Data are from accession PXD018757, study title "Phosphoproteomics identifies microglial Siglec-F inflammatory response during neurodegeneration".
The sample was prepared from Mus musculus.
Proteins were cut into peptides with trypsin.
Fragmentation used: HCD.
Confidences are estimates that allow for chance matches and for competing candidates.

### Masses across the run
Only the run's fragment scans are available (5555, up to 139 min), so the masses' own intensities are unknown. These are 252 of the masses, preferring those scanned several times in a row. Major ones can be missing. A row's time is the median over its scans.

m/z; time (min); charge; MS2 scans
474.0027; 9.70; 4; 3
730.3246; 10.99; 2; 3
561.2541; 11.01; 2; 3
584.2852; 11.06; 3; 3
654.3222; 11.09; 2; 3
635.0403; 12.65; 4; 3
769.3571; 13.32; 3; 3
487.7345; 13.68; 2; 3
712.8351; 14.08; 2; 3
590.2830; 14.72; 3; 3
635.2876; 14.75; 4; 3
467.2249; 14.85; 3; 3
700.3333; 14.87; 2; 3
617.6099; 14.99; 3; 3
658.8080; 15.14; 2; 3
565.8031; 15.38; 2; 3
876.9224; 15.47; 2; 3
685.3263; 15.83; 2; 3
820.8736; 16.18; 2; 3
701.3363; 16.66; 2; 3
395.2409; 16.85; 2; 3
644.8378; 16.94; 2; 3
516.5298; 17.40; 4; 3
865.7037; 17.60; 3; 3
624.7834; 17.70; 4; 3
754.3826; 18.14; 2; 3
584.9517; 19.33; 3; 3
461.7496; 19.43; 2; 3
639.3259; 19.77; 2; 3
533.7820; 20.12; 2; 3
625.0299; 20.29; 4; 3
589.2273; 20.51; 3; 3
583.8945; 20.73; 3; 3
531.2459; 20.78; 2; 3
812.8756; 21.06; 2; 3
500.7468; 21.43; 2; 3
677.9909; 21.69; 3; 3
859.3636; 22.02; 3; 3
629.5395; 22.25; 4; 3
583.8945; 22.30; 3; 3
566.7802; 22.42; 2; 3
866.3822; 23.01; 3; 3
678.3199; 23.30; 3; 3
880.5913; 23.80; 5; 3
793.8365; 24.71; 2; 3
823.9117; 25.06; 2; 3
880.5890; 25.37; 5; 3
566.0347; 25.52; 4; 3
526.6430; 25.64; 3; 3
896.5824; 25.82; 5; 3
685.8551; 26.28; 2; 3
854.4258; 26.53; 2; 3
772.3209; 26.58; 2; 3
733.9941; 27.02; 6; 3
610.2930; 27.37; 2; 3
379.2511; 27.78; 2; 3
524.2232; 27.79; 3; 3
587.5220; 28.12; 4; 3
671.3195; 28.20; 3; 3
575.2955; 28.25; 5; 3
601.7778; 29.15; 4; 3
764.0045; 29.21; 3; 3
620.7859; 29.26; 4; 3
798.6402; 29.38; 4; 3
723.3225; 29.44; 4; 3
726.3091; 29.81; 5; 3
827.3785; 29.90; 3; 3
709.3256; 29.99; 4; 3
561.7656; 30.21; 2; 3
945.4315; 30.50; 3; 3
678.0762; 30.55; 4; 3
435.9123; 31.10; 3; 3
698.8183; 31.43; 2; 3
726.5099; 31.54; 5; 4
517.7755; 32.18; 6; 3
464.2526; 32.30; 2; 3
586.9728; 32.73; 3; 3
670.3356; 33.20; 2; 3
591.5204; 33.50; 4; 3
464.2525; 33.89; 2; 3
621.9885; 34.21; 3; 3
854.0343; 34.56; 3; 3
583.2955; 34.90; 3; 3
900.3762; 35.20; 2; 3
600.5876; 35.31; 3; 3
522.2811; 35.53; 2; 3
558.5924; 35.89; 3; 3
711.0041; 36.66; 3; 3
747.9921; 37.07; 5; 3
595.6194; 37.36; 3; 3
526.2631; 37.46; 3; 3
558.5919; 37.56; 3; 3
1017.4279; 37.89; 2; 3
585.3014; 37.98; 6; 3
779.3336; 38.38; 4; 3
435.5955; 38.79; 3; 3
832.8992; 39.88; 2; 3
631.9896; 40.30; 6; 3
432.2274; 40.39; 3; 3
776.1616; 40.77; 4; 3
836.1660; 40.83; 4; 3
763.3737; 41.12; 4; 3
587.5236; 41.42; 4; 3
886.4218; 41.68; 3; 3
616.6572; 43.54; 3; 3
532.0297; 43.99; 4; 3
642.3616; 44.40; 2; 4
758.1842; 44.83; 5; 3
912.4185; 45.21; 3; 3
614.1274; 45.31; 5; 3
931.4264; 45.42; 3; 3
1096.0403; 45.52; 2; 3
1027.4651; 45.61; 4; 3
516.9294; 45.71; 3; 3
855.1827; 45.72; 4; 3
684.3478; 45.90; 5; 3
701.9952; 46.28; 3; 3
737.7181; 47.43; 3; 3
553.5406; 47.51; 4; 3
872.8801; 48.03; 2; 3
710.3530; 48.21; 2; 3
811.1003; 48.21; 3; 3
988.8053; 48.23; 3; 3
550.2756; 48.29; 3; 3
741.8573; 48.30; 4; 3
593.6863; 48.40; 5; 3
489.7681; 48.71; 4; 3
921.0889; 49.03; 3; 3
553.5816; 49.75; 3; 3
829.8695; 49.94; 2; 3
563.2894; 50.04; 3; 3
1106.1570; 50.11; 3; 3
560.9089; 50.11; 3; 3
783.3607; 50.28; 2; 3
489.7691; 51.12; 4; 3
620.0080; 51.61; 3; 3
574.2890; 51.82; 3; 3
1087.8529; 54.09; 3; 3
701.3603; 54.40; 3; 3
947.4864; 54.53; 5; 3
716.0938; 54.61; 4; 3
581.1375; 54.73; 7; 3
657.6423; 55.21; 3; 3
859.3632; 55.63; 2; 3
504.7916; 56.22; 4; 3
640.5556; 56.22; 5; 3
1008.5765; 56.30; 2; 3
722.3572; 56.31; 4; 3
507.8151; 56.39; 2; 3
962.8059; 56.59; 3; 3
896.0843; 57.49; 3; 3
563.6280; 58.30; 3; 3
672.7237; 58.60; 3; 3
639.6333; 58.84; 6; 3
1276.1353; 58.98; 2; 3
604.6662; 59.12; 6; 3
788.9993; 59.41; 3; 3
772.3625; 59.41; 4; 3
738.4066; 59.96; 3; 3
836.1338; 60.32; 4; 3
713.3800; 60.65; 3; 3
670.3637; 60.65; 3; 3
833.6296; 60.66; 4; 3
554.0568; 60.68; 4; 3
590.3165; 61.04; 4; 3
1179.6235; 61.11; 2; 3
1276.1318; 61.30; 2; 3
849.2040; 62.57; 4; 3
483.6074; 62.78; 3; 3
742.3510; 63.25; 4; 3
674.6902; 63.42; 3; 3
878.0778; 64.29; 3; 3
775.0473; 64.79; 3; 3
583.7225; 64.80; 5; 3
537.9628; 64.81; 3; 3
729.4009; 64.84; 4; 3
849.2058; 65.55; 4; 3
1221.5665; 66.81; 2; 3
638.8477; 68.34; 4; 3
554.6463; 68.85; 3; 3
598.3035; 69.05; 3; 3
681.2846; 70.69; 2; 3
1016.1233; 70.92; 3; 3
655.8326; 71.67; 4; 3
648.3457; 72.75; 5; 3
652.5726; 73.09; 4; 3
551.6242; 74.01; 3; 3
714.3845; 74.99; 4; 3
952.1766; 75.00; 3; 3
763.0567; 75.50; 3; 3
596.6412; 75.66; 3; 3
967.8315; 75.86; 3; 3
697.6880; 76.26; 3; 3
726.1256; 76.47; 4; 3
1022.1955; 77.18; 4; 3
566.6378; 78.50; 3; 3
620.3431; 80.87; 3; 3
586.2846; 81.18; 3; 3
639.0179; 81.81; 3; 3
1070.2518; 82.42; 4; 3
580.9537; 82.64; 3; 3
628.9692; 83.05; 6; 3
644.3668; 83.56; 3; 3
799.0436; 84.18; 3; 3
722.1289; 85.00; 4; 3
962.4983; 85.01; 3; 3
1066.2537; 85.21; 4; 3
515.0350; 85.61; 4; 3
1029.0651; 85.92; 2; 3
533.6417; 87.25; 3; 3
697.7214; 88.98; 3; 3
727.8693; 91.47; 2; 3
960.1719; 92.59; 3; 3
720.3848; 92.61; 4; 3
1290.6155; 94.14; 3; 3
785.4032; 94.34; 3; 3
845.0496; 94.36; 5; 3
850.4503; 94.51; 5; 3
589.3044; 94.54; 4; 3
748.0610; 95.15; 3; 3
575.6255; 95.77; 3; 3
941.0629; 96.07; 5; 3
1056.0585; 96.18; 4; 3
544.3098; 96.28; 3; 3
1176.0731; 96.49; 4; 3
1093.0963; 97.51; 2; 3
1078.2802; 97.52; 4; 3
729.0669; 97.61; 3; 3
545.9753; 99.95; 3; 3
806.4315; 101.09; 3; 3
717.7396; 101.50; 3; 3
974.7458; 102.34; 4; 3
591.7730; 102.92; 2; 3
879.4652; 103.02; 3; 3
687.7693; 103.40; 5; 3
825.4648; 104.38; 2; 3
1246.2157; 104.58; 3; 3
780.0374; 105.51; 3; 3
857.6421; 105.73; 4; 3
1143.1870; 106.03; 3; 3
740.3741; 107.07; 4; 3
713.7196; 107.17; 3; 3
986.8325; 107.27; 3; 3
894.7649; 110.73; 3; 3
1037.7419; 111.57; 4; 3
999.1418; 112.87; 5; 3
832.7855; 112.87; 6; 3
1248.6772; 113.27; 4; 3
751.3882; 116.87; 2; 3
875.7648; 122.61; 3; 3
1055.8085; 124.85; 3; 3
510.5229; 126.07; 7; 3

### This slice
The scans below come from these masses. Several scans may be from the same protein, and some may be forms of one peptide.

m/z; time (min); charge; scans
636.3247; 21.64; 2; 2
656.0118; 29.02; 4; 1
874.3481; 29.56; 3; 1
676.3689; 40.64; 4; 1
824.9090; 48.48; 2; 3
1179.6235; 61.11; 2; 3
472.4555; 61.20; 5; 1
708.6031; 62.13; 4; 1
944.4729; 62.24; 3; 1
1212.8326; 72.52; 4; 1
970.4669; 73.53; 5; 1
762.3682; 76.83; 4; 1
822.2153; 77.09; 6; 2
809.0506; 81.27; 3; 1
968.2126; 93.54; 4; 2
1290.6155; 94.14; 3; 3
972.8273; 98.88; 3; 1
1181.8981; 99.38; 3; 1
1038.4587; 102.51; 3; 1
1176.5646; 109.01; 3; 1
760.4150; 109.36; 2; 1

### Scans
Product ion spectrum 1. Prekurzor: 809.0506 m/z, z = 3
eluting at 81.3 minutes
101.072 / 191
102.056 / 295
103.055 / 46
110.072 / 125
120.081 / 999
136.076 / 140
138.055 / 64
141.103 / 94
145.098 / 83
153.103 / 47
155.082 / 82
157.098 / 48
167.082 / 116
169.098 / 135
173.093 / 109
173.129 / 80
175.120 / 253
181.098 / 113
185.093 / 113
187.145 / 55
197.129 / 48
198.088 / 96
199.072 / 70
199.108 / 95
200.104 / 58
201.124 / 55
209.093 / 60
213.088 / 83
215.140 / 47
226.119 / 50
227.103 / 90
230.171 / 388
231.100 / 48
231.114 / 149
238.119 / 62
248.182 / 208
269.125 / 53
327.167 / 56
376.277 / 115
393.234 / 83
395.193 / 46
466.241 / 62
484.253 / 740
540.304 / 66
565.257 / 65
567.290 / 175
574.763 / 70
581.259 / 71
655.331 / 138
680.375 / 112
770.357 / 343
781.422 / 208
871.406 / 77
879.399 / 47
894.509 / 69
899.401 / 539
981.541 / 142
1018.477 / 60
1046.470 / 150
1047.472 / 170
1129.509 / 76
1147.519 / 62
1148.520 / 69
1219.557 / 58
Suggested sequence: (tmt)-YFDDEFTAQSITIT(ph)PPDR
ID confidence: firm, 99%
Source protein: RAC-beta serine/threonine-protein kinase (Akt2, Q60823)
Peak labels: 175.120 is y1 +R | 484.253 is y4 +PPD | 879.399 is y7 +TIT(ph) | 393.234 is b1 +(tmt)-Y | 540.304 is b2 +F | 655.331 is b3 +D | 770.357 is b4 +D | 899.401 is b5 +E | 1046.470 is b6 +F | 1147.519 is b7 +T | 466.241 is y4-H2O | 567.290 is y5-H3PO4 | 680.375 is y6-H3PO4 | 781.422 is y7-H3PO4 | 894.509 is y8-H3PO4 | 981.541 is y9-H3PO4 | 1129.509 is b7-H2O | 871.406 is a5 | 1018.477 is a6 | 145.098 is internal-TA-CO | 155.082 is internal-TA-H2O | 173.093 is internal-TA | 173.129 is internal-SI-CO | 185.093 is internal-PD-CO | 187.145 is internal-IT-CO | 197.129 is internal-IT-H2O | 200.104 is internal-AQ | 201.124 is internal-SI | 213.088 is internal-PD | 215.140 is internal-IT | 101.072 is immonium Q | 102.056 is immonium E | 120.081 is immonium F | 136.076 is immonium Y | 230.171 is cleaved tag | 1047.472 is b6 isotope | 1148.520 is b7 isotope

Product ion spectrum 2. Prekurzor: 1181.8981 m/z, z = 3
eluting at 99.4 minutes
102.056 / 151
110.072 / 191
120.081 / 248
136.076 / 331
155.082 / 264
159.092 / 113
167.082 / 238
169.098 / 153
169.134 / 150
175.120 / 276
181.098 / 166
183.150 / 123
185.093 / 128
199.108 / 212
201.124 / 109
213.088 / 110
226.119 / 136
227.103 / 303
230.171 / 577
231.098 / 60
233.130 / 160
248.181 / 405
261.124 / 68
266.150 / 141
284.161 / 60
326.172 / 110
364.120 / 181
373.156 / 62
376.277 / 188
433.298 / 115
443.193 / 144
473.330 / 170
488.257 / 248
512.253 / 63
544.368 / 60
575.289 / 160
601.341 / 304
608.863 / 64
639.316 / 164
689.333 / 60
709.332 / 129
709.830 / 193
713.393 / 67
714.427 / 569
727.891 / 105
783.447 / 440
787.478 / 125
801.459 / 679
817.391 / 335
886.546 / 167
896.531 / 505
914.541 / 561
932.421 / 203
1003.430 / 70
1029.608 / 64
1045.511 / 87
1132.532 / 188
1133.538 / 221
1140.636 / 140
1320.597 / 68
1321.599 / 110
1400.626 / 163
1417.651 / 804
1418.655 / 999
Suggested sequence: (tmt)-EELISIPEFS(ph)PVSEM(ox)IPGMSLDQNGTGNAR
ID confidence: good, 90%
Close rivals: (tmt)-EELISIPEFSPVS(ph)EM(ox)IPGMSLDQNGTGNAR (speculative, 5%)
Source protein: MAP7 domain-containing protein 2 (Map7d2, A2AG50)
Peak labels (best match): 175.120 is y1 +R | 575.289 is y6 | 689.333 is y7 +N | 817.391 is y8 +Q | 932.421 is y9 +D | 1045.511 is y10 +L | 1132.532 is y11 +S | 1320.597 is y13 +GM | 1417.651 is y14 +P | 709.332 is y14++ | 488.257 is b2 +(tmt)-EE | 601.341 is b3 +L | 714.427 is b4 +I | 801.459 is b5 +S | 914.541 is b6 +I | 1140.636 is b8 +PE | 1400.626 is y14-NH3 | 783.447 is b5-H2O | 896.531 is b6-H2O | 886.546 is a6 | 155.082 is internal-PG | 199.108 is internal-PE-CO | 201.124 is internal-IS | 227.103 is internal-PE | 266.150 is internal-PVS-H2O | 284.161 is internal-PVS | 364.120 is internal-SEM(ox) | 373.156 is internal-PGMS | 102.056 is immonium E | 120.081 is immonium F | 230.171 is cleaved tag | 709.830 is y14++ isotope | 1133.538 is y11 isotope | 1418.655 is y14 isotope

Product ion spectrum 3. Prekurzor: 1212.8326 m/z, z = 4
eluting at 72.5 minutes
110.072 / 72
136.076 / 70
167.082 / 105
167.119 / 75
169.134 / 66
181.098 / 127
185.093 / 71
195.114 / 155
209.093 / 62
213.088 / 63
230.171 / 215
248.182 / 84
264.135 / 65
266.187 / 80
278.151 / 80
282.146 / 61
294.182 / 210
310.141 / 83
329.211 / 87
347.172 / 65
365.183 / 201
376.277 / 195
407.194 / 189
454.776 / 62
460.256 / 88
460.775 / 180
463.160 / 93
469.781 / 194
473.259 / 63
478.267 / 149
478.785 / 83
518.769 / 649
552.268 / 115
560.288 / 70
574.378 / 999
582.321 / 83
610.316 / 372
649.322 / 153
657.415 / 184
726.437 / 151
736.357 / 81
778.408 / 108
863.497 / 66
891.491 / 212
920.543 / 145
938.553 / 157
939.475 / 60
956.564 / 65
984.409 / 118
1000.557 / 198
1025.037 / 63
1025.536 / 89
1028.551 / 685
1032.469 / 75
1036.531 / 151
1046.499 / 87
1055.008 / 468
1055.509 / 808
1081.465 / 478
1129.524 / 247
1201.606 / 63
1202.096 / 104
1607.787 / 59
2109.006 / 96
Suggested sequence: (tmt)-EGGHPALHPPPELC(cam)SQGDPPVPSPPPDLESYFT(ph)PPST(ph)PTK(tmt)
ID confidence: tentative, 40%
Close rivals: (tmt)-EGGHPALHPPPELC(cam)SQGDPPVPS(ph)PPPDLESYFTPPST(ph)PTK(tmt) (speculative, 35%); (tmt)-EGGHPALHPPPELC(cam)SQGDPPVPSPPPDLES(ph)YFTPPST(ph)PTK(tmt) (speculative, 10%); (tmt)-EGGHPALHPPPELC(cam)SQGDPPVPSPPPDLESY(ph)FTPPST(ph)PTK(tmt) (speculative, 5%)
Source protein: NAC-alpha domain-containing protein 1 (Nacad, Q5SWP3)
Peak labels (best match): 376.277 is y1 +K(tmt) | 574.378 is y3 +PT | 939.475 is y6 +PST(ph) | 1036.531 is y7 +P | 518.769 is y7++ | 473.259 is b3 +(tmt)-EGG | 610.316 is b4 +H | 778.408 is b6 +PA | 891.491 is b7 +L | 1028.551 is b8 +H | 2109.006 is b18 | 1055.008 is b18++ | 1201.606 is b21++ +PPV | 657.415 is y4-H3PO4 | 329.211 is y4-H3PO4++ | 938.553 is y7-H3PO4 | 469.781 is y7-H3PO4++ | 560.288 is y8-H3PO4++ | 1046.499 is b18-NH3++ | 582.321 is a4 | 863.497 is a7 | 1000.557 is a8 | 167.082 is internal-PS-H2O | 167.119 is internal-PP-CO | 185.093 is internal-PS | 195.114 is internal-PP | 213.088 is internal-DP | 264.135 is internal-PSP-H2O | 282.146 is internal-PSP | 294.182 is internal-PPV | 310.141 is internal-DPP | 407.194 is internal-PPPD | 463.160 is internal-T(ph)PPS | 478.267 is internal-PPVPS | 552.268 is internal-PPDLE | 649.322 is internal-PPPDLE | 110.072 is immonium H | 136.076 is immonium Y | 230.171 is cleaved tag | 1055.509 is b18++ isotope

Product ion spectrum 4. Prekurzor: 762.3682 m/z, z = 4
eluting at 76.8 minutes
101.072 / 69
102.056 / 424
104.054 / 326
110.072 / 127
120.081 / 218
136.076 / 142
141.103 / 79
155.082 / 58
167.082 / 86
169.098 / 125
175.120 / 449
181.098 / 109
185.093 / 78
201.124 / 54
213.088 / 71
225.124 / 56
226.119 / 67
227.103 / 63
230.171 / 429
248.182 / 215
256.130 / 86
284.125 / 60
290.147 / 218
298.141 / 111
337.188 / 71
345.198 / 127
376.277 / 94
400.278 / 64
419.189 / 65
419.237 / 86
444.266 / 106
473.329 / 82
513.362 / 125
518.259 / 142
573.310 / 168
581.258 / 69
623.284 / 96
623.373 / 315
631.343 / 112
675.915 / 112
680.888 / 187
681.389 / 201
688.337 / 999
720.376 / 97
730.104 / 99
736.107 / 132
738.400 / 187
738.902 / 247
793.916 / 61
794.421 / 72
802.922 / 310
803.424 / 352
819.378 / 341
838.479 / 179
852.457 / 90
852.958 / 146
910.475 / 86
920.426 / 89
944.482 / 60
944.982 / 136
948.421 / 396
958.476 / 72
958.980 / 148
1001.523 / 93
Suggested sequence: (tmt)-DVEDMELS(ph)DVEDDGSK(tmt)IIVEDR
ID confidence: firm, 99%
Source protein: Regulation of nuclear pre-mRNA domain-containing protein 2 (Rprd2, Q6NXI6)
Peak labels: 175.120 is y1 +R | 290.147 is y2 +D | 419.189 is y3 +E | 518.259 is y4 +V | 631.343 is y5 +I | 623.373 is y9++ | 680.888 is y10++ +D | 738.400 is y11++ +D | 802.922 is y12++ +E | 852.457 is y13++ +V | 345.198 is b1 +(tmt)-D | 444.266 is b2 +V | 573.310 is b3 +E | 688.337 is b4 +D | 819.378 is b5 +M | 948.421 is b6 +E | 793.916 is y12-H2O++ | 944.482 is y15-H3PO4++ | 920.426 is a6 | 102.056 is immonium E | 104.054 is immonium M | 230.171 is cleaved tag | 681.389 is y10++ isotope | 738.902 is y11++ isotope | 794.421 is y12-H2O++ isotope | 803.424 is y12++ isotope | 852.958 is y13++ isotope

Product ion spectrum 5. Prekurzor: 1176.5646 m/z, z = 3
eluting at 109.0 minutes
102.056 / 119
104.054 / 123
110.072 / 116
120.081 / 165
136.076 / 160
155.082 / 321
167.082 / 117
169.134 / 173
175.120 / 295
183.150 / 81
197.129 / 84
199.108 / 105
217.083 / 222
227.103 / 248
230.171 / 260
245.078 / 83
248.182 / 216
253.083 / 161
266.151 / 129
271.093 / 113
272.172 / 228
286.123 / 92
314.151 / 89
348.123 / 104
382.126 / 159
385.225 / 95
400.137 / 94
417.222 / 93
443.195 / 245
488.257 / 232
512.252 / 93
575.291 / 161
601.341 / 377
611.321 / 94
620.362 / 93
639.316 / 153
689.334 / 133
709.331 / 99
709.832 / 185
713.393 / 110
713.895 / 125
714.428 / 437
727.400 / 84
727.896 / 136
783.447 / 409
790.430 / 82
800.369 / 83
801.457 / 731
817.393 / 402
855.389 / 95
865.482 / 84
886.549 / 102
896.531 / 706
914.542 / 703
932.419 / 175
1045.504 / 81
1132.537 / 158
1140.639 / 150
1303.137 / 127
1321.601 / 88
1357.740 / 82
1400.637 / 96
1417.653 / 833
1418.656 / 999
Relative to scan 2, the neutral mass is about 16.00 Da lighter. Shared peaks include that scan's y6, y7, y8, y9, y10, y11, y14 and y14++.
Suggested sequence: (tmt)-EELISIPEFS(ph)PVSEMIPGMSLDQNGTGNAR
ID confidence: good, 95%
Source protein: MAP7 domain-containing protein 2 (Map7d2, A2AG50)
Peak labels: 175.120 is y1 +R | 417.222 is y4 +GNA | 575.291 is y6 +GT | 689.334 is y7 +N | 817.393 is y8 +Q | 932.419 is y9 +D | 1045.504 is y10 +L | 1132.537 is y11 +S | 1417.653 is y14 +PGM | 709.331 is y14++ | 488.257 is b2 +(tmt)-EE | 601.341 is b3 +L | 714.428 is b4 +I | 801.457 is b5 +S | 914.542 is b6 +I | 1140.639 is b8 +PE | 800.369 is y8-NH3 | 1400.637 is y14-NH3 | 783.447 is b5-H2O | 896.531 is b6-H2O | 886.549 is a6 | 155.082 is internal-PG | 169.134 is internal-PV-CO | 197.129 is internal-PV | 199.108 is internal-PE-CO | 217.083 is internal-SE | 227.103 is internal-PE | 286.123 is internal-PGM | 348.123 is internal-SEM | 102.056 is immonium E | 104.054 is immonium M | 120.081 is immonium F | 230.171 is cleaved tag | 1418.656 is y14 isotope

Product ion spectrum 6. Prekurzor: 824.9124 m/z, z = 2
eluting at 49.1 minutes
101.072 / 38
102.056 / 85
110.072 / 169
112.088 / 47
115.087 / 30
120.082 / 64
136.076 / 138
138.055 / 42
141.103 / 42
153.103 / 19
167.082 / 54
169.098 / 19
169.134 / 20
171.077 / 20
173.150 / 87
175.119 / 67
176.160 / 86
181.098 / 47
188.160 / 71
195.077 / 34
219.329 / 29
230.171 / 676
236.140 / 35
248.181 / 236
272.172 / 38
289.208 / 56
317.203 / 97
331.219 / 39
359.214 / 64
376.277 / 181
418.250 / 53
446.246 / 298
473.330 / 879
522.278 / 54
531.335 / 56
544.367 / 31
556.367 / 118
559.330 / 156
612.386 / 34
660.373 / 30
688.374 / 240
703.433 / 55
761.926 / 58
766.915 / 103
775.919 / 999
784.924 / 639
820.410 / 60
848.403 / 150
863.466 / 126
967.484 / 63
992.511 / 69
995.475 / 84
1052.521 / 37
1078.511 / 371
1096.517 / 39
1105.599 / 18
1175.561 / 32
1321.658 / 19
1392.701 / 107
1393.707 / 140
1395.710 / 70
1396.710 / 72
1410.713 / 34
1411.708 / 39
Suggested sequence: (tmt)-SEIEC(cam)FT(ph)PK(tmt)
ID confidence: firm, 99%
Source protein: Metabotropic glutamate receptor 5 (Grm5, Q3UVX5)
Peak labels: 376.277 is y1 +K(tmt) | 473.330 is y2 +P | 317.203 is b1 +(tmt)-S | 446.246 is b2 +E | 559.330 is b3 +I | 688.374 is b4 +E | 848.403 is b5 +C(cam) | 995.475 is b6 +F | 556.367 is y3-H3PO4 | 703.433 is y4-H3PO4 | 863.466 is y5-H3PO4 | 992.511 is y6-H3PO4 | 1105.599 is y7-H3PO4 | 1078.511 is b7-H3PO4 | 1175.561 is b8-H3PO4 | 289.208 is a1 | 418.250 is a2 | 531.335 is a3 | 820.410 is a5 | 967.484 is a6 | 775.919 is precursor-H3PO4++ | 102.056 is immonium E | 120.082 is immonium F | 230.171 is cleaved tag

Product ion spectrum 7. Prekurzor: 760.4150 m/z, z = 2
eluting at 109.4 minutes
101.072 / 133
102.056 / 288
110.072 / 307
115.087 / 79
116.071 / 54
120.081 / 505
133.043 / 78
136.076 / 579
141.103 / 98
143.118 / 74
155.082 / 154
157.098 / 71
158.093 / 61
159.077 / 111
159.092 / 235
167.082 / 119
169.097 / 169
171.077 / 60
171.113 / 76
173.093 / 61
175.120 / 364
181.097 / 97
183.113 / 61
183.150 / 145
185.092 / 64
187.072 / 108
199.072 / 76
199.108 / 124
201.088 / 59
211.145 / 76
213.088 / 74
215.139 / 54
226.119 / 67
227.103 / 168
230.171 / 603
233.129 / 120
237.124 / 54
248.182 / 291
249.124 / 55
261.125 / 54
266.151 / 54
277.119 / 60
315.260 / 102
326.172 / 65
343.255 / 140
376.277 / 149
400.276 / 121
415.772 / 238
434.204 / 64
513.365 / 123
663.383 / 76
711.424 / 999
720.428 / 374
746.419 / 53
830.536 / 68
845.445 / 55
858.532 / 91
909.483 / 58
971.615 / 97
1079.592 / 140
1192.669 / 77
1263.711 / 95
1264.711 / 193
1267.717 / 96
Suggested sequence: (tmt)-LGIYT(ph)VLFER
ID confidence: firm, 99%
Source protein: Mitochondrial 2-oxoglutarate/malate carrier protein (Slc25a11, Q9CR62)
Peak labels: 175.120 is y1 +R | 663.383 is y5 | 343.255 is b1 +(tmt)-L | 400.276 is b2 +G | 513.365 is b3 +I | 158.093 is y1-NH3 | 434.204 is y3-NH3 | 746.419 is y6-H3PO4 | 909.483 is y7-H3PO4 | 1079.592 is y9-H3PO4 | 858.532 is b6-H3PO4 | 971.615 is b7-H3PO4 | 315.260 is a1 | 711.424 is precursor-H3PO4++ | 102.056 is immonium E | 120.081 is immonium F | 136.076 is immonium Y | 230.171 is cleaved tag

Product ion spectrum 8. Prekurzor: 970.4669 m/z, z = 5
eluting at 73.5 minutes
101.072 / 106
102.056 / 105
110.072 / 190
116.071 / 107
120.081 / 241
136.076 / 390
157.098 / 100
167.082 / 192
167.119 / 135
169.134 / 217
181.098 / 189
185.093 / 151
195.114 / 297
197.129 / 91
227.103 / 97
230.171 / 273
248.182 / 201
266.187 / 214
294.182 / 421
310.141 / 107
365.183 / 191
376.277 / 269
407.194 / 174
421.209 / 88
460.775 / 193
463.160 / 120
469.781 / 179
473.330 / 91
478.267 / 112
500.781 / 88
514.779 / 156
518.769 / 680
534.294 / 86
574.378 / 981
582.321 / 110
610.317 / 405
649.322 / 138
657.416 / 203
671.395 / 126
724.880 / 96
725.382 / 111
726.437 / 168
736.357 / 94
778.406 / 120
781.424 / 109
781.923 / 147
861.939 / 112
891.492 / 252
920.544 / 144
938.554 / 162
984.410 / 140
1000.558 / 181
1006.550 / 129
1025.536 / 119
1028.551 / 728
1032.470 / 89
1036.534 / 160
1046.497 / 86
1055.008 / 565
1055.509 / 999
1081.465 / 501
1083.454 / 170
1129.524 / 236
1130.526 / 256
Suggested sequence: (tmt)-EGGHPALHPPPELC(cam)SQGDPPVPS(ph)PPPDLESYFTPPST(ph)PTK(tmt)
ID confidence: tentative, 50%
Close rivals: (tmt)-EGGHPALHPPPELC(cam)SQGDPPVPSPPPDLESYFT(ph)PPST(ph)PTK(tmt) (speculative, 15%); (tmt)-EGGHPALHPPPELC(cam)SQGDPPVPSPPPDLES(ph)YFTPPST(ph)PTK(tmt) (speculative, 10%); (tmt)-EGGHPALHPPPELC(cam)SQGDPPVPSPPPDLESY(ph)FTPPST(ph)PTK(tmt) (speculative, 10%)
Source protein: NAC-alpha domain-containing protein 1 (Nacad, Q5SWP3)
Peak labels (best match): 376.277 is y1 +K(tmt) | 574.378 is y3 +PT | 1036.534 is y7 | 518.769 is y7++ | 610.317 is b4 | 778.406 is b6 +PA | 891.492 is b7 +L | 1028.551 is b8 +H | 514.779 is b8++ | 724.880 is b12++ | 781.424 is b13++ +L | 1055.008 is b18++ | 657.416 is y4-H3PO4 | 938.554 is y7-H3PO4 | 469.781 is y7-H3PO4++ | 1046.497 is b18-NH3++ | 582.321 is a4 | 1000.558 is a8 | 157.098 is internal-PS-CO | 167.082 is internal-PS-H2O | 167.119 is internal-PP-CO | 169.134 is internal-PV-CO | 185.093 is internal-PS | 195.114 is internal-PP | 197.129 is internal-PV | 227.103 is internal-PE | 294.182 is internal-PPV | 310.141 is internal-DPP | 407.194 is internal-PPPD | 421.209 is internal-PPPE | 463.160 is internal-PPST(ph) | 534.294 is internal-PPPEL | 649.322 is internal-PPPDLE | 101.072 is immonium Q | 102.056 is immonium E | 110.072 is immonium H | 120.081 is immonium F | 136.076 is immonium Y | 230.171 is cleaved tag | 725.382 is b12++ isotope | 781.923 is b13++ isotope | 1055.509 is b18++ isotope

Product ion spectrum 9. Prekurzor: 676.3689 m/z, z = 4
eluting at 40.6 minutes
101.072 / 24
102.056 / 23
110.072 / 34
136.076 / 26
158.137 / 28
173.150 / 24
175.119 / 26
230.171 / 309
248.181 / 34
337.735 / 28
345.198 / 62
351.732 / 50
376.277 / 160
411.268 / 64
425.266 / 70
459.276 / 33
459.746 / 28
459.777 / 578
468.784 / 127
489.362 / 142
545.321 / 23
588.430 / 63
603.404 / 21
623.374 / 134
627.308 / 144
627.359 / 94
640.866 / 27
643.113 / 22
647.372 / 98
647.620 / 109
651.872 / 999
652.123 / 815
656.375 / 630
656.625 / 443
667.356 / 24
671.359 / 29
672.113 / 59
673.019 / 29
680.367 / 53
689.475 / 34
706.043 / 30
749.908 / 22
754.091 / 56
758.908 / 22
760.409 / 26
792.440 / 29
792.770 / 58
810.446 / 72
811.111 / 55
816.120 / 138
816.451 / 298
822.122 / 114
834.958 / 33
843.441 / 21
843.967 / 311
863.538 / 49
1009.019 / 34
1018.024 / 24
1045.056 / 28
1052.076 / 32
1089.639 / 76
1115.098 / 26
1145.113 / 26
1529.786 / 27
Suggested sequence: (tmt)-DK(tmt)FS(ph)PTQDRPESSTVLK(tmt)
ID confidence: good, 95%
Close rivals: (tmt)-DK(tmt)FSPT(ph)QDRPESSTVLK(tmt) (speculative, 5%)
Source protein: Serine/arginine repetitive matrix protein 2 (Srrm2, Q8BTI8)
Peak labels (best match): 376.277 is y1 +K(tmt) | 489.362 is y2 +L | 588.430 is y3 +V | 689.475 is y4 +T | 863.538 is y6 +SS | 1089.639 is y8 +PE | 545.321 is y8++ | 623.374 is y9++ +R | 843.967 is y13++ | 345.198 is b1 +(tmt)-D | 351.732 is b2++ +K(tmt) | 425.266 is b3++ +F | 834.958 is y13-H2O++ | 459.777 is b4-H3PO4++ | 680.367 is b8-H3PO4++ | 1009.019 is b14-H3PO4++ | 1115.098 is b16-H3PO4++ | 651.872 is precursor-H3PO4++++ | 672.113 is precursor-NH3++++ | 101.072 is immonium Q | 102.056 is immonium E | 230.171 is cleaved tag | 652.123 is precursor-H3PO4++++ isotope

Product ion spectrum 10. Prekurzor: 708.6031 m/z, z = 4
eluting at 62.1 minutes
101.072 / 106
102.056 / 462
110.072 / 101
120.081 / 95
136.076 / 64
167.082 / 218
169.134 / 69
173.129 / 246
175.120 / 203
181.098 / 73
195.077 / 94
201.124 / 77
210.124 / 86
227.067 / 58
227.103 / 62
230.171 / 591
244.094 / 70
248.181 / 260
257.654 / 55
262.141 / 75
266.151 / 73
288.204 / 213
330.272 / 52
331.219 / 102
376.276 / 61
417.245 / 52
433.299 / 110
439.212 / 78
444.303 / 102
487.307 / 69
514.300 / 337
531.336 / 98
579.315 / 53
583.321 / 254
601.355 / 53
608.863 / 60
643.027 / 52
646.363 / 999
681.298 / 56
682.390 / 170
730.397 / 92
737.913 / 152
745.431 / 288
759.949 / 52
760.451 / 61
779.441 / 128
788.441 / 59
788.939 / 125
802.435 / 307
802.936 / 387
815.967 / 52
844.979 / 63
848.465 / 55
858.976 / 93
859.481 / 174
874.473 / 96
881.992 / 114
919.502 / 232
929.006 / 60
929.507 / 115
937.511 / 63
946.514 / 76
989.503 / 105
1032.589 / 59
Suggested sequence: (tmt)-TLSDVEDQK(tmt)ELAS(ph)PVS(ph)PELR
ID confidence: firm, 99%
Source protein: E3 ubiquitin-protein ligase UBR4 (Ubr4, A2AN08)
Peak labels: 175.120 is y1 +R | 288.204 is y2 +L | 417.245 is y3 +E | 514.300 is y4 +P | 257.654 is y4++ | 681.298 is y5 +S(ph) | 439.212 is y7++ +PV | 331.219 is b1 +(tmt)-T | 444.303 is b2 +L | 531.336 is b3 +S | 646.363 is b4 +D | 745.431 is b5 +V | 874.473 is b6 +E | 989.503 is b7 +D | 737.913 is b9++ +QK(tmt) | 802.435 is b10++ +E | 858.976 is b11++ +L | 583.321 is y5-H3PO4 | 682.390 is y6-H3PO4 | 779.441 is y7-H3PO4 | 929.006 is b13-H3PO4++ | 173.129 is internal-LS-CO | 201.124 is internal-LS | 227.103 is internal-PE | 244.094 is internal-DQ | 487.307 is internal-K(tmt)E | 601.355 is internal-DQK(tmt) | 730.397 is internal-EDQK(tmt) | 101.072 is immonium Q | 102.056 is immonium E | 230.171 is cleaved tag | 802.936 is b10++ isotope | 859.481 is b11++ isotope | 929.507 is b13-H3PO4++ isotope

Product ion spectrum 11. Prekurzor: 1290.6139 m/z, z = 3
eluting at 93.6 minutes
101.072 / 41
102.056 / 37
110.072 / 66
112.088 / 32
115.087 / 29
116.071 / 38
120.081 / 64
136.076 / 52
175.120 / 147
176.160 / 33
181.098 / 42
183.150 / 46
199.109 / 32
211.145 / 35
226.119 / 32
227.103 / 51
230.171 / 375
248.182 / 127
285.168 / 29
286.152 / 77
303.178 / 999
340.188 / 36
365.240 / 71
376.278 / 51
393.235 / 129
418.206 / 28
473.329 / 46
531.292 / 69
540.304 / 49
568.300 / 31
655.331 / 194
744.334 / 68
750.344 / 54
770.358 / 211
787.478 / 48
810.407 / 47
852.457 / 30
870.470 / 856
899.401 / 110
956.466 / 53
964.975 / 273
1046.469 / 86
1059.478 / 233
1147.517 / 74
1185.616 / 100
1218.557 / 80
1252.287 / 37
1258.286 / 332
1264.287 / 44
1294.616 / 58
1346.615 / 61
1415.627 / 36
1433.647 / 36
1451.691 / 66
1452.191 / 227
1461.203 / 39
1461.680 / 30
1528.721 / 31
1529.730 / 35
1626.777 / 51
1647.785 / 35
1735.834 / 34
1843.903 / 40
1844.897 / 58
Compared with scan 1, this peptide measures about 1444.69 Da heavier. Recurring here: scan 1's b1, b2, b3, b4, b5, b6, b7 and y1.
Suggested sequence: (tmt)-YFDDEFTAQSITIT(ph)PPDRYDSLDPLELDQR
ID confidence: good, 95%
Source protein: RAC-beta serine/threonine-protein kinase (Akt2, Q60823)
Peak labels: 175.120 is y1 +R | 303.178 is y2 +Q | 418.206 is y3 +D | 531.292 is y4 +L | 870.470 is y7 +PLE | 1185.616 is y10 +SLD | 810.407 is y13++ +RYD | 964.975 is y16++ +PPD | 393.235 is b1 +(tmt)-Y | 540.304 is b2 +F | 655.331 is b3 +D | 770.358 is b4 +D | 899.401 is b5 +E | 1046.469 is b6 +F | 1147.517 is b7 +T | 1218.557 is b8 +A | 1346.615 is b9 +Q | 1433.647 is b10 +S | 1647.785 is b12 +IT | 285.168 is y2-H2O | 286.152 is y2-NH3 | 852.457 is y7-H2O | 956.466 is y16-NH3++ | 1415.627 is b10-H2O | 1528.721 is b11-H2O | 1843.903 is b14-H3PO4 | 1451.691 is b23-H3PO4++ | 365.240 is a1 | 183.150 is internal-PL-CO | 211.145 is internal-PL | 340.188 is internal-PLE | 568.300 is internal-PLELD | 744.334 is internal-PPDRYD | 101.072 is immonium Q | 102.056 is immonium E | 112.088 is immonium R-NH3 | 120.081 is immonium F | 136.076 is immonium Y | 230.171 is cleaved tag | 1529.730 is b11-H2O isotope | 1844.897 is b14-H3PO4 isotope

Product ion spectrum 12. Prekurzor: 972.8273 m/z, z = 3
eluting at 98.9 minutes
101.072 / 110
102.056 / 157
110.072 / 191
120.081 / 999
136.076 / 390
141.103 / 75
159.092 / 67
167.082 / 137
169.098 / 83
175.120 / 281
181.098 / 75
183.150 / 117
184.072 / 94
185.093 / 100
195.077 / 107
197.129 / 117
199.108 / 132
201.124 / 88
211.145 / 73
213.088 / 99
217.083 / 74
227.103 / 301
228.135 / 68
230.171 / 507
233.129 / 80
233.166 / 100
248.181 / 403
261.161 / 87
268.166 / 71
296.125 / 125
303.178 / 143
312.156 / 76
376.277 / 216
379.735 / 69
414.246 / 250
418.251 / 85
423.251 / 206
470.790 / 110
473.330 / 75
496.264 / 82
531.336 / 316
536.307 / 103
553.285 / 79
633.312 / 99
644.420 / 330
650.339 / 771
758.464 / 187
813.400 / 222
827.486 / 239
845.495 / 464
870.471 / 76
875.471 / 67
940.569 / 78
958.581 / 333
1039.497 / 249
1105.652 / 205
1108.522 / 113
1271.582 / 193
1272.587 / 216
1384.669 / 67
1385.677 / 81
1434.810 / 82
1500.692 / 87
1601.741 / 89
Suggested sequence: (tmt)-STLINSLFLTDLYS(ph)PEYPGPSHR
ID confidence: firm, 99%
Source protein: Septin-7 (Septin7, O55131)
Peak labels: 175.120 is y1 +R | 496.264 is y4 +PSH | 553.285 is y5 +G | 650.339 is y6 +P | 813.400 is y7 +Y | 1039.497 is y9 +PE | 418.251 is b2 +(tmt)-ST | 531.336 is b3 +L | 644.420 is b4 +I | 758.464 is b5 +N | 845.495 is b6 +S | 958.581 is b7 +L | 1105.652 is b8 +F | 1434.810 is b11 +LTD | 633.312 is y6-NH3 | 1108.522 is y10-H3PO4 | 1271.582 is y11-H3PO4 | 1384.669 is y12-H3PO4 | 827.486 is b6-H2O | 940.569 is b7-H2O | 167.082 is internal-PS-H2O | 185.093 is internal-PS | 199.108 is internal-PE-CO | 201.124 is internal-SL | 217.083 is internal-TD | 227.103 is internal-PE | 228.135 is internal-IN | 233.166 is internal-LF-CO | 261.161 is internal-LF | 102.056 is immonium E | 110.072 is immonium H | 120.081 is immonium F | 136.076 is immonium Y | 230.171 is cleaved tag | 1272.587 is y11-H3PO4 isotope | 1385.677 is y12-H3PO4 isotope

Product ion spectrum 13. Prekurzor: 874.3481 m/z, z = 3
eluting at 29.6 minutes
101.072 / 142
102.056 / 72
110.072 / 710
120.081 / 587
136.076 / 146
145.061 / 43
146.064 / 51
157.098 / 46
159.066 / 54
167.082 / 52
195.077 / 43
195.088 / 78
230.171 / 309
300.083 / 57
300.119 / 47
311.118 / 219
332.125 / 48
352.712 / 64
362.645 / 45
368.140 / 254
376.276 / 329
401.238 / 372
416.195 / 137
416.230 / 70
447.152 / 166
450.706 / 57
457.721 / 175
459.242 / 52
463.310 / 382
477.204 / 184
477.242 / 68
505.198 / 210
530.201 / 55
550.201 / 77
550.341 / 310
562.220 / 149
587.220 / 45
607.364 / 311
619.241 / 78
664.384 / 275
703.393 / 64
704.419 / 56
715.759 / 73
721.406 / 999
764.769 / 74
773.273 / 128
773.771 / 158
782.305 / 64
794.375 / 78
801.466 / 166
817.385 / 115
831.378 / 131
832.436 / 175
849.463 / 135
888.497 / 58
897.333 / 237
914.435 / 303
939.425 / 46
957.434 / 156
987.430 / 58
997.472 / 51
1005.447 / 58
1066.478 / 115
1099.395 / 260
Suggested sequence: (ac)-MHGHGGYDSDFS(ph)DDEQGGGSSK(tmt)
ID confidence: firm, 98%
Source protein: Protein FRA10AC1 homolog (Fra10ac1, Q8BP78)
Peak labels: 376.276 is y1 +K(tmt) | 463.310 is y2 +S | 550.341 is y3 +S | 607.364 is y4 +G | 664.384 is y5 +G | 721.406 is y6 +G | 849.463 is y7 +Q | 311.118 is b2 +(ac)-MH | 368.140 is b3 +G | 505.198 is b4 +H | 562.220 is b5 +G | 619.241 is b6 +G | 782.305 is b7 +Y | 897.333 is b8 +D | 1099.395 is b10 +SD | 550.201 is b10++ | 703.393 is y6-H2O | 832.436 is y7-NH3 | 416.230 is y7-H2O++ | 715.759 is b13-H3PO4++ | 773.273 is b14-H3PO4++ | 146.064 is a1 | 477.204 is a4 | 145.061 is internal-GS | 195.088 is internal-HG | 101.072 is immonium Q | 102.056 is immonium E | 110.072 is immonium H | 120.081 is immonium F | 136.076 is immonium Y | 230.171 is cleaved tag | 773.771 is b14-H3PO4++ isotope

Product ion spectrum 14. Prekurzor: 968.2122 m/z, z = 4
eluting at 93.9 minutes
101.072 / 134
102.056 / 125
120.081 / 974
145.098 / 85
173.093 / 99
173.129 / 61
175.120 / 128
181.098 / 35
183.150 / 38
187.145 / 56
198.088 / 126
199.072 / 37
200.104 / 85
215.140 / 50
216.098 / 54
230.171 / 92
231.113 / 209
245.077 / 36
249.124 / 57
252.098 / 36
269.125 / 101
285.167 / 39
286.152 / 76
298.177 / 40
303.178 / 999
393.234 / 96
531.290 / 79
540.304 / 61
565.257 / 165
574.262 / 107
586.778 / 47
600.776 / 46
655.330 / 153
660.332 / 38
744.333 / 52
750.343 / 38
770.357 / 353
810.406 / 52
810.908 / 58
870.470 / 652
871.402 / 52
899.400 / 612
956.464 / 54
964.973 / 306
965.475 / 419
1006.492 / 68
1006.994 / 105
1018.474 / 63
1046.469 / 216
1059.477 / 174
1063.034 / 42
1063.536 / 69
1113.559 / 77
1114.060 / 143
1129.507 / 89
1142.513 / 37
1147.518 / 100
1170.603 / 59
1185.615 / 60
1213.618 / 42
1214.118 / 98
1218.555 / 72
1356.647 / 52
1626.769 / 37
Same neutral mass as scan 11, at another charge and at about the same time. Recurring here: that scan's b8, y1, y2, y4, y7, y10, y13++ and y16++.
Suggested sequence: (tmt)-YFDDEFTAQSITIT(ph)PPDRYDSLDPLELDQR
ID confidence: firm, 99%
Source protein: RAC-beta serine/threonine-protein kinase (Akt2, Q60823)
Peak labels: 175.120 is y1 +R | 303.178 is y2 +Q | 531.290 is y4 +LD | 660.332 is y5 +E | 870.470 is y7 +PL | 1185.615 is y10 +SLD | 810.406 is y13++ +RYD | 964.973 is y16++ +PPD | 393.234 is b1 +(tmt)-Y | 540.304 is b2 +F | 655.330 is b3 +D | 770.357 is b4 +D | 899.400 is b5 +E | 1046.469 is b6 +F | 1147.518 is b7 +T | 1218.555 is b8 +A | 285.167 is y2-H2O | 286.152 is y2-NH3 | 956.464 is y16-NH3++ | 1006.492 is y17-H3PO4++ | 1063.034 is y18-H3PO4++ | 1113.559 is y19-H3PO4++ | 1213.618 is y21-H3PO4++ | 1129.507 is b7-H2O | 871.402 is a5 | 1018.474 is a6 | 145.098 is internal-TA-CO | 173.093 is internal-TA | 187.145 is internal-IT-CO | 198.088 is internal-QS-H2O | 200.104 is internal-AQ | 215.140 is internal-IT | 216.098 is internal-QS | 231.113 is internal-FT-H2O | 245.077 is internal-DE | 249.124 is internal-FT | 744.333 is internal-PPDRYD | 101.072 is immonium Q | 102.056 is immonium E | 120.081 is immonium F | 230.171 is cleaved tag | 810.908 is y13++ isotope | 965.475 is y16++ isotope | 1006.994 is y17-H3PO4++ isotope | 1063.536 is y18-H3PO4++ isotope | 1114.060 is y19-H3PO4++ isotope | 1214.118 is y21-H3PO4++ isotope

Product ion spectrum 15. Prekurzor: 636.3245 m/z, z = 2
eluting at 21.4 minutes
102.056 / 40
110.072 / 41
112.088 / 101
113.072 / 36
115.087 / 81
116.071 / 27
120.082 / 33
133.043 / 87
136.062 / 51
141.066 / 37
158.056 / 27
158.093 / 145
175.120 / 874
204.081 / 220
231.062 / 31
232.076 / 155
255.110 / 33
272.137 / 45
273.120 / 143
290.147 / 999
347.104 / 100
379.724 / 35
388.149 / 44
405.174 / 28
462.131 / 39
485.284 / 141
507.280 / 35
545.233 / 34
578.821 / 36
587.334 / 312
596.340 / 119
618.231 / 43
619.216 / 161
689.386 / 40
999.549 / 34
Suggested sequence: no reliable match

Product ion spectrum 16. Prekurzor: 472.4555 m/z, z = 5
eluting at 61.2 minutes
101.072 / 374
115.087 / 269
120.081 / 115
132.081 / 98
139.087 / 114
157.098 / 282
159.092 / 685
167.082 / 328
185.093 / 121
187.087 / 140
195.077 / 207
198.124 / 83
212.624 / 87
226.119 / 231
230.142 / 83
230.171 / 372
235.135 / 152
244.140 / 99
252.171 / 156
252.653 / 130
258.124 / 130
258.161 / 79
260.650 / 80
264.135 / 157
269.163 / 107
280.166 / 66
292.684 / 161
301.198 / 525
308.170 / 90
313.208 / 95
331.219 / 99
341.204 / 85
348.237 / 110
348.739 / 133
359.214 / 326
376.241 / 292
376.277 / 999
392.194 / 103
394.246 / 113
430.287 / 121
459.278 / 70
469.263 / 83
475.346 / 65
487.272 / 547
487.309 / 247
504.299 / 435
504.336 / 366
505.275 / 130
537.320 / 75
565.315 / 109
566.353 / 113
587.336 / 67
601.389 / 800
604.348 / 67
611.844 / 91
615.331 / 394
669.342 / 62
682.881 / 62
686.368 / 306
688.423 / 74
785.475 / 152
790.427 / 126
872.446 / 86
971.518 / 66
Suggested sequence: (tmt)-EQQAWVIS(ph)PPQPSPQK(tmt)
ID confidence: firm, 99%
Source protein: Calmodulin-regulated spectrin-associated protein 2 (Camsap2, Q8C1B1)
Peak labels: 376.277 is y1 +K(tmt) | 504.336 is y2 +Q | 601.389 is y3 +P | 301.198 is y3++ | 688.423 is y4 +S | 785.475 is y5 +P | 359.214 is b1 +(tmt)-E | 487.272 is b2 +Q | 615.331 is b3 +Q | 686.368 is b4 +A | 872.446 is b5 +W | 971.518 is b6 +V | 487.309 is y2-NH3 | 292.684 is y3-NH3++ | 469.263 is b2-H2O | 669.342 is b4-NH3 | 331.219 is a1 | 459.278 is a2 | 587.336 is a3 | 157.098 is internal-PS-CO | 167.082 is internal-PS-H2O | 185.093 is internal-PS | 198.124 is internal-PQ-CO | 226.119 is internal-PQ | 258.124 is internal-AW | 101.072 is immonium Q | 159.092 is immonium W | 230.171 is cleaved tag

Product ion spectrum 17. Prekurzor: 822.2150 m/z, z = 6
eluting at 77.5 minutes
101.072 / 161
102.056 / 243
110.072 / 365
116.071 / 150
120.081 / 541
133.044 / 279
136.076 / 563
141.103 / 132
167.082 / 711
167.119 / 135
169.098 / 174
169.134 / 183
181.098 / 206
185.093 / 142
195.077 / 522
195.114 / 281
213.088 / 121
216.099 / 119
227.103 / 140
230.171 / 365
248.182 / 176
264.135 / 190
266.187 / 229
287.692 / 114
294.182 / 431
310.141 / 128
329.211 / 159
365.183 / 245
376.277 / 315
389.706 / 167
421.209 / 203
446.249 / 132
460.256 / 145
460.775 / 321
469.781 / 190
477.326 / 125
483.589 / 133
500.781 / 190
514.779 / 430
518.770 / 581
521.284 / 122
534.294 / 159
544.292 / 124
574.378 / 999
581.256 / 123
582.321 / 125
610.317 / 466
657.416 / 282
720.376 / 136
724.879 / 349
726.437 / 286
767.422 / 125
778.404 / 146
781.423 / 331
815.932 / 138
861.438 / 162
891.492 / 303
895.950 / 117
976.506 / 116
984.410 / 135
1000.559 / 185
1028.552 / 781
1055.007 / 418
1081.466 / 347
Suggested sequence: (tmt)-EGGHPALHPPPELC(cam)SQGDPPVPS(ph)PPPDLESYFT(ph)PPST(ph)PTK(tmt)
ID confidence: tentative, 40%
Close rivals: (tmt)-EGGHPALHPPPELC(cam)SQGDPPVPS(ph)PPPDLES(ph)YFTPPST(ph)PTK(tmt) (speculative, 15%); (tmt)-EGGHPALHPPPELC(cam)SQGDPPVPSPPPDLES(ph)YFT(ph)PPST(ph)PTK(tmt) (speculative, 10%); (tmt)-EGGHPALHPPPELC(cam)SQGDPPVPS(ph)PPPDLESY(ph)FTPPST(ph)PTK(tmt) (speculative, 5%)
Source protein: NAC-alpha domain-containing protein 1 (Nacad, Q5SWP3), if the peptide is right
Peak labels (best match): 376.277 is y1 +K(tmt) | 477.326 is y2 +T | 574.378 is y3 +P | 287.692 is y3++ | 518.770 is y7++ | 610.317 is b4 | 778.404 is b6 +PA | 389.706 is b6++ | 891.492 is b7 +L | 446.249 is b7++ | 1028.552 is b8 +H | 514.779 is b8++ | 724.879 is b12++ | 483.589 is b12+++ | 781.423 is b13++ +L | 521.284 is b13+++ | 861.438 is b14++ +C(cam) | 1055.007 is b18++ | 657.416 is y4-H3PO4 | 329.211 is y4-H3PO4++ | 469.781 is y7-H3PO4++ | 895.950 is b15-H2O++ | 582.321 is a4 | 1000.559 is a8 | 141.103 is internal-PA-CO | 167.082 is internal-PS-H2O | 167.119 is internal-PP-CO | 169.098 is internal-PA | 185.093 is internal-PS | 195.114 is internal-PP | 213.088 is internal-DP | 216.099 is internal-SQ | 227.103 is internal-PE | 294.182 is internal-PPV | 310.141 is internal-DPP | 421.209 is internal-PPPE | 534.294 is internal-PPPEL | 101.072 is immonium Q | 102.056 is immonium E | 110.072 is immonium H | 120.081 is immonium F | 133.044 is immonium C(cam) | 136.076 is immonium Y | 230.171 is cleaved tag

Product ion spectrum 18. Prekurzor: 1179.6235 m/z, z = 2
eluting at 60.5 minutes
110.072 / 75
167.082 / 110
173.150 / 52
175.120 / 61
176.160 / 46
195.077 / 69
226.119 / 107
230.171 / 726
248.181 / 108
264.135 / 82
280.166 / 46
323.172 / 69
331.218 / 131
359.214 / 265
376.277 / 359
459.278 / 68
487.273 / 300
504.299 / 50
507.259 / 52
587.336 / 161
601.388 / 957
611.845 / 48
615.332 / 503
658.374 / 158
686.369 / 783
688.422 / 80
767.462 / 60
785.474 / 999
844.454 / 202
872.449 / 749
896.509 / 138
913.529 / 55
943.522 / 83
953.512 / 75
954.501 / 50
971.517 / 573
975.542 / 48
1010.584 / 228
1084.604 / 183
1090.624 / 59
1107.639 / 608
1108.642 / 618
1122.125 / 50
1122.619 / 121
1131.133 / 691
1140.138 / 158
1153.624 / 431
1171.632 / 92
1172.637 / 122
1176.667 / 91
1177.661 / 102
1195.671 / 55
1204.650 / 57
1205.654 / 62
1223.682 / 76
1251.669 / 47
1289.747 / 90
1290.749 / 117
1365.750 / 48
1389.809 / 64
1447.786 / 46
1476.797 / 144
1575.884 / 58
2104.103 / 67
The same neutral mass as scan 16, at another charge. The peaks in common include that scan's b3, b4, b5, b6, y1, y3, y4 and y5.
Suggested sequence: (tmt)-EQQAWVIS(ph)PPQPSPQK(tmt)
ID confidence: firm, 99%
Source protein: Calmodulin-regulated spectrin-associated protein 2 (Camsap2, Q8C1B1)
Peak labels: 376.277 is y1 +K(tmt) | 601.388 is y3 +PQ | 688.422 is y4 +S | 785.474 is y5 +P | 913.529 is y6 +Q | 1010.584 is y7 +P | 1107.639 is y8 +P | 359.214 is b1 +(tmt)-E | 487.273 is b2 +Q | 615.332 is b3 +Q | 686.369 is b4 +A | 872.449 is b5 +W | 971.517 is b6 +V | 1084.604 is b7 +I | 767.462 is y5-H2O | 896.509 is y6-NH3 | 1176.667 is y9-H3PO4 | 1289.747 is y10-H3PO4 | 953.512 is b6-H2O | 1153.624 is b8-H3PO4 | 331.218 is a1 | 459.278 is a2 | 587.336 is a3 | 658.374 is a4 | 844.454 is a5 | 943.522 is a6 | 226.119 is internal-PQ | 323.172 is internal-PPQ | 507.259 is internal-PPQPS | 230.171 is cleaved tag | 1108.642 is y8 isotope | 1177.661 is y9-H3PO4 isotope | 1290.749 is y10-H3PO4 isotope

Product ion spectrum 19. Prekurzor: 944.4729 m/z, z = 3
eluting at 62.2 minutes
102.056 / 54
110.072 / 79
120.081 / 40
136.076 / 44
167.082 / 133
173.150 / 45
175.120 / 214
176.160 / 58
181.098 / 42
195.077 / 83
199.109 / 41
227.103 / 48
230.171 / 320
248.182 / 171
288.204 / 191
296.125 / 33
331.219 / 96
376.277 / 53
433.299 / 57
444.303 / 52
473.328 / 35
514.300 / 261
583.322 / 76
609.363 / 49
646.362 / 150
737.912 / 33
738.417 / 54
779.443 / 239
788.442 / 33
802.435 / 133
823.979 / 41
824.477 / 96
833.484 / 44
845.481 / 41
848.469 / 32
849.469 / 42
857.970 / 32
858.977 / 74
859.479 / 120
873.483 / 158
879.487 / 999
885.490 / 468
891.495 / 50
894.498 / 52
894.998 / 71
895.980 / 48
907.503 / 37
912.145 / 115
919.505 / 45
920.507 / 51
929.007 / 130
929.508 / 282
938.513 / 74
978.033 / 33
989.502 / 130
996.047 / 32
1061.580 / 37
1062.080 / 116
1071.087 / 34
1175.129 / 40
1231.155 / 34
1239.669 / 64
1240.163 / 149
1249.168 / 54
Same neutral mass as scan 10, in a different charge state and at about the same time. Recurring here: that scan's b4, b7, b9++, b10++, b11++, y1, y2 and y4.
Suggested sequence: (tmt)-TLSDVEDQK(tmt)ELAS(ph)PVS(ph)PELR
ID confidence: firm, 99%
Source protein: E3 ubiquitin-protein ligase UBR4 (Ubr4, A2AN08)
Peak labels: 175.120 is y1 +R | 288.204 is y2 +L | 514.300 is y4 +PE | 331.219 is b1 +(tmt)-T | 444.303 is b2 +L | 646.362 is b4 +SD | 989.502 is b7 +VED | 737.912 is b9++ +QK(tmt) | 802.435 is b10++ +E | 858.977 is b11++ +L | 894.498 is b12++ +A | 583.322 is y5-H3PO4 | 779.443 is y7-H3PO4 | 885.490 is b12-H2O++ | 929.007 is b13-H3PO4++ | 102.056 is immonium E | 230.171 is cleaved tag | 738.417 is b9++ isotope | 859.479 is b11++ isotope | 894.998 is b12++ isotope | 929.508 is b13-H3PO4++ isotope

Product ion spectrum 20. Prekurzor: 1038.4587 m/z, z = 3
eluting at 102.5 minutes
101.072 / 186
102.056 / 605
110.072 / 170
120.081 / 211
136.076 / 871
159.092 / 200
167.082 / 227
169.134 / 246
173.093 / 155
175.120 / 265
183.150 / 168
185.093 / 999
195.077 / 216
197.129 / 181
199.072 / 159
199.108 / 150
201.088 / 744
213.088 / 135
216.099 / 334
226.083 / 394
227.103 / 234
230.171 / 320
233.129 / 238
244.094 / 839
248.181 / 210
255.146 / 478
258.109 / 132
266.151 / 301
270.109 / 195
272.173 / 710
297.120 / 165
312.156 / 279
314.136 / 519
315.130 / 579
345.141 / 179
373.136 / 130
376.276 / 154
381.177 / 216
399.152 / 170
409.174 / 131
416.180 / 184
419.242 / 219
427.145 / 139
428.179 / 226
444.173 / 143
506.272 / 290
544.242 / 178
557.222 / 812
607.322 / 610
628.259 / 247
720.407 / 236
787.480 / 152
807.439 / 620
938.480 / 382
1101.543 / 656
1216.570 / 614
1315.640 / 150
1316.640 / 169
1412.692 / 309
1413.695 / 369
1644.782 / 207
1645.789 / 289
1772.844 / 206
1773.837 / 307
Suggested sequence: (ac)-AAENEASQESALGAYS(ph)PVDYMSITSFPR
ID confidence: fair, 75%
Close rivals: (ac)-AAENEAS(ph)QESALGAYSPVDYMSITSFPR (speculative, 10%); (ac)-AAENEASQES(ph)ALGAYSPVDYMSITSFPR (speculative, 10%)
Source protein: Glutathione hydrolase 7 (Ggt7, Q99JP7)
Peak labels (best match): 175.120 is y1 +R | 272.173 is y2 +P | 419.242 is y3 +F | 506.272 is y4 +S | 607.322 is y5 +T | 720.407 is y6 +I | 807.439 is y7 +S | 938.480 is y8 +M | 1101.543 is y9 +Y | 1216.570 is y10 +D | 1315.640 is y11 +V | 1412.692 is y12 +P | 185.093 is b2 +(ac)-AA | 314.136 is b3 +E | 428.179 is b4 +N | 557.222 is b5 +E | 628.259 is b6 +A | 255.146 is y2-NH3 | 1644.782 is y14-H3PO4 | 1772.844 is y16-H3PO4 | 167.082 is b2-H2O | 169.134 is internal-PV-CO | 173.093 is internal-AE-CO | 197.129 is internal-PV | 201.088 is internal-AE | 216.099 is internal-SQ | 226.083 is internal-EN-H2O | 244.094 is internal-EN | 258.109 is internal-QE | 297.120 is internal-AEN-H2O | 312.156 is internal-PVD | 315.130 is internal-AEN | 345.141 is internal-SQE | 373.136 is internal-ENE | 416.180 is internal-EASQ | 444.173 is internal-AENE | 101.072 is immonium Q | 102.056 is immonium E | 120.081 is immonium F | 136.076 is immonium Y | 1316.640 is y11 isotope | 1413.695 is y12 isotope | 1645.789 is y14-H3PO4 isotope | 1773.837 is y16-H3PO4 isotope

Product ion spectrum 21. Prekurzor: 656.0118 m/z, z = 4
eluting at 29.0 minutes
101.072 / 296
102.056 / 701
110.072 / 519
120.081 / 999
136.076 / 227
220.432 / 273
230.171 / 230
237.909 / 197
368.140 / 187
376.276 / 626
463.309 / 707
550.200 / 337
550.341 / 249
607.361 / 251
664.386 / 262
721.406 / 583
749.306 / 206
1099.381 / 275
The same neutral mass as scan 13, at another charge. The peaks in common include that scan's b3, b10++, y1, y2, y3, y4, y5 and y6.
Suggested sequence: (ac)-MHGHGGYDSDFS(ph)DDEQGGGSSK(tmt)
ID confidence: good, 85%
Source protein: Protein FRA10AC1 homolog (Fra10ac1, Q8BP78)
Peak labels: 376.276 is y1 +K(tmt) | 463.309 is y2 +S | 550.341 is y3 +S | 607.361 is y4 +G | 664.386 is y5 +G | 721.406 is y6 +G | 368.140 is b3 +(ac)-MHG | 550.200 is b10++ | 101.072 is immonium Q | 102.056 is immonium E | 110.072 is immonium H | 120.081 is immonium F | 136.076 is immonium Y | 230.171 is cleaved tag

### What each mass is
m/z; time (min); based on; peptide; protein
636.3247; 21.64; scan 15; not assigned; -
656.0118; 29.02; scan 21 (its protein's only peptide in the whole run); (ac)-MHGHGGYDSDFS(ph)DDEQGGGSSK(tmt); Fra10ac1 (rests on one peptide)
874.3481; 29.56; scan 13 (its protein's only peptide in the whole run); (ac)-MHGHGGYDSDFS(ph)DDEQGGGSSK(tmt); Fra10ac1 (rests on one peptide)
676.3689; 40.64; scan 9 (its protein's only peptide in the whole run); (tmt)-DK(tmt)FS(ph)PTQDRPESSTVLK(tmt) (site uncertain); Srrm2 (rests on one peptide)
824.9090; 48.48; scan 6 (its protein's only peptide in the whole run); (tmt)-SEIEC(cam)FT(ph)PK(tmt); Grm5 (rests on one peptide)
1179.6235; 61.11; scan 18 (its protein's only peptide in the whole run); (tmt)-EQQAWVIS(ph)PPQPSPQK(tmt); Camsap2 (rests on one peptide)
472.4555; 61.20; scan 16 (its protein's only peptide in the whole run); (tmt)-EQQAWVIS(ph)PPQPSPQK(tmt); Camsap2 (rests on one peptide)
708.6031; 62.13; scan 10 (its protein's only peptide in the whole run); (tmt)-TLSDVEDQK(tmt)ELAS(ph)PVS(ph)PELR; Ubr4 (rests on one peptide)
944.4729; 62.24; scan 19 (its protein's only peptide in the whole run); (tmt)-TLSDVEDQK(tmt)ELAS(ph)PVS(ph)PELR; Ubr4 (rests on one peptide)
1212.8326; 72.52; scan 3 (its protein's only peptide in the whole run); (tmt)-EGGHPALHPPPELC(cam)SQGDPPVPSPPPDLESYFT(ph)PPST(ph)PTK(tmt) (site uncertain); Nacad (rests on one peptide)
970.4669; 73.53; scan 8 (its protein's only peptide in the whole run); (tmt)-EGGHPALHPPPELC(cam)SQGDPPVPS(ph)PPPDLESYFTPPST(ph)PTK(tmt) (site uncertain); Nacad (rests on one peptide)
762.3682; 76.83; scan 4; (tmt)-DVEDMELS(ph)DVEDDGSK(tmt)IIVEDR; Rprd2
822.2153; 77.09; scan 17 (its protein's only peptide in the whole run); (tmt)-EGGHPALHPPPELC(cam)SQGDPPVPS(ph)PPPDLESYFT(ph)PPST(ph)PTK(tmt) (only a guess); Nacad, if the peptide is right (rests on one peptide)
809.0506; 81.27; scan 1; (tmt)-YFDDEFTAQSITIT(ph)PPDR; Akt2
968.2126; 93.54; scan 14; (tmt)-YFDDEFTAQSITIT(ph)PPDRYDSLDPLELDQR; Akt2
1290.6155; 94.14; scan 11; (tmt)-YFDDEFTAQSITIT(ph)PPDRYDSLDPLELDQR; Akt2
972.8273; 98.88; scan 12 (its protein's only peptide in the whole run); (tmt)-STLINSLFLTDLYS(ph)PEYPGPSHR; Septin7 (rests on one peptide)
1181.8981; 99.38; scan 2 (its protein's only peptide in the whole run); (tmt)-EELISIPEFS(ph)PVSEM(ox)IPGMSLDQNGTGNAR (site uncertain); Map7d2 (rests on one peptide)
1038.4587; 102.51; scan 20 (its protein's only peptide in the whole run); (ac)-AAENEASQESALGAYS(ph)PVDYMSITSFPR (site uncertain); Ggt7 (rests on one peptide)
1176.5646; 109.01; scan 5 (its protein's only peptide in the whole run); (tmt)-EELISIPEFS(ph)PVSEMIPGMSLDQNGTGNAR; Map7d2 (rests on one peptide)
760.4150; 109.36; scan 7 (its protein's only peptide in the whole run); (tmt)-LGIYT(ph)VLFER; Slc25a11 (rests on one peptide)

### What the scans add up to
- Scans 1, 11 and 14: 2 peptides of RAC-beta serine/threonine-protein kinase (Akt2, Q60823). These scans cover residues 438-467 of its 481 residues.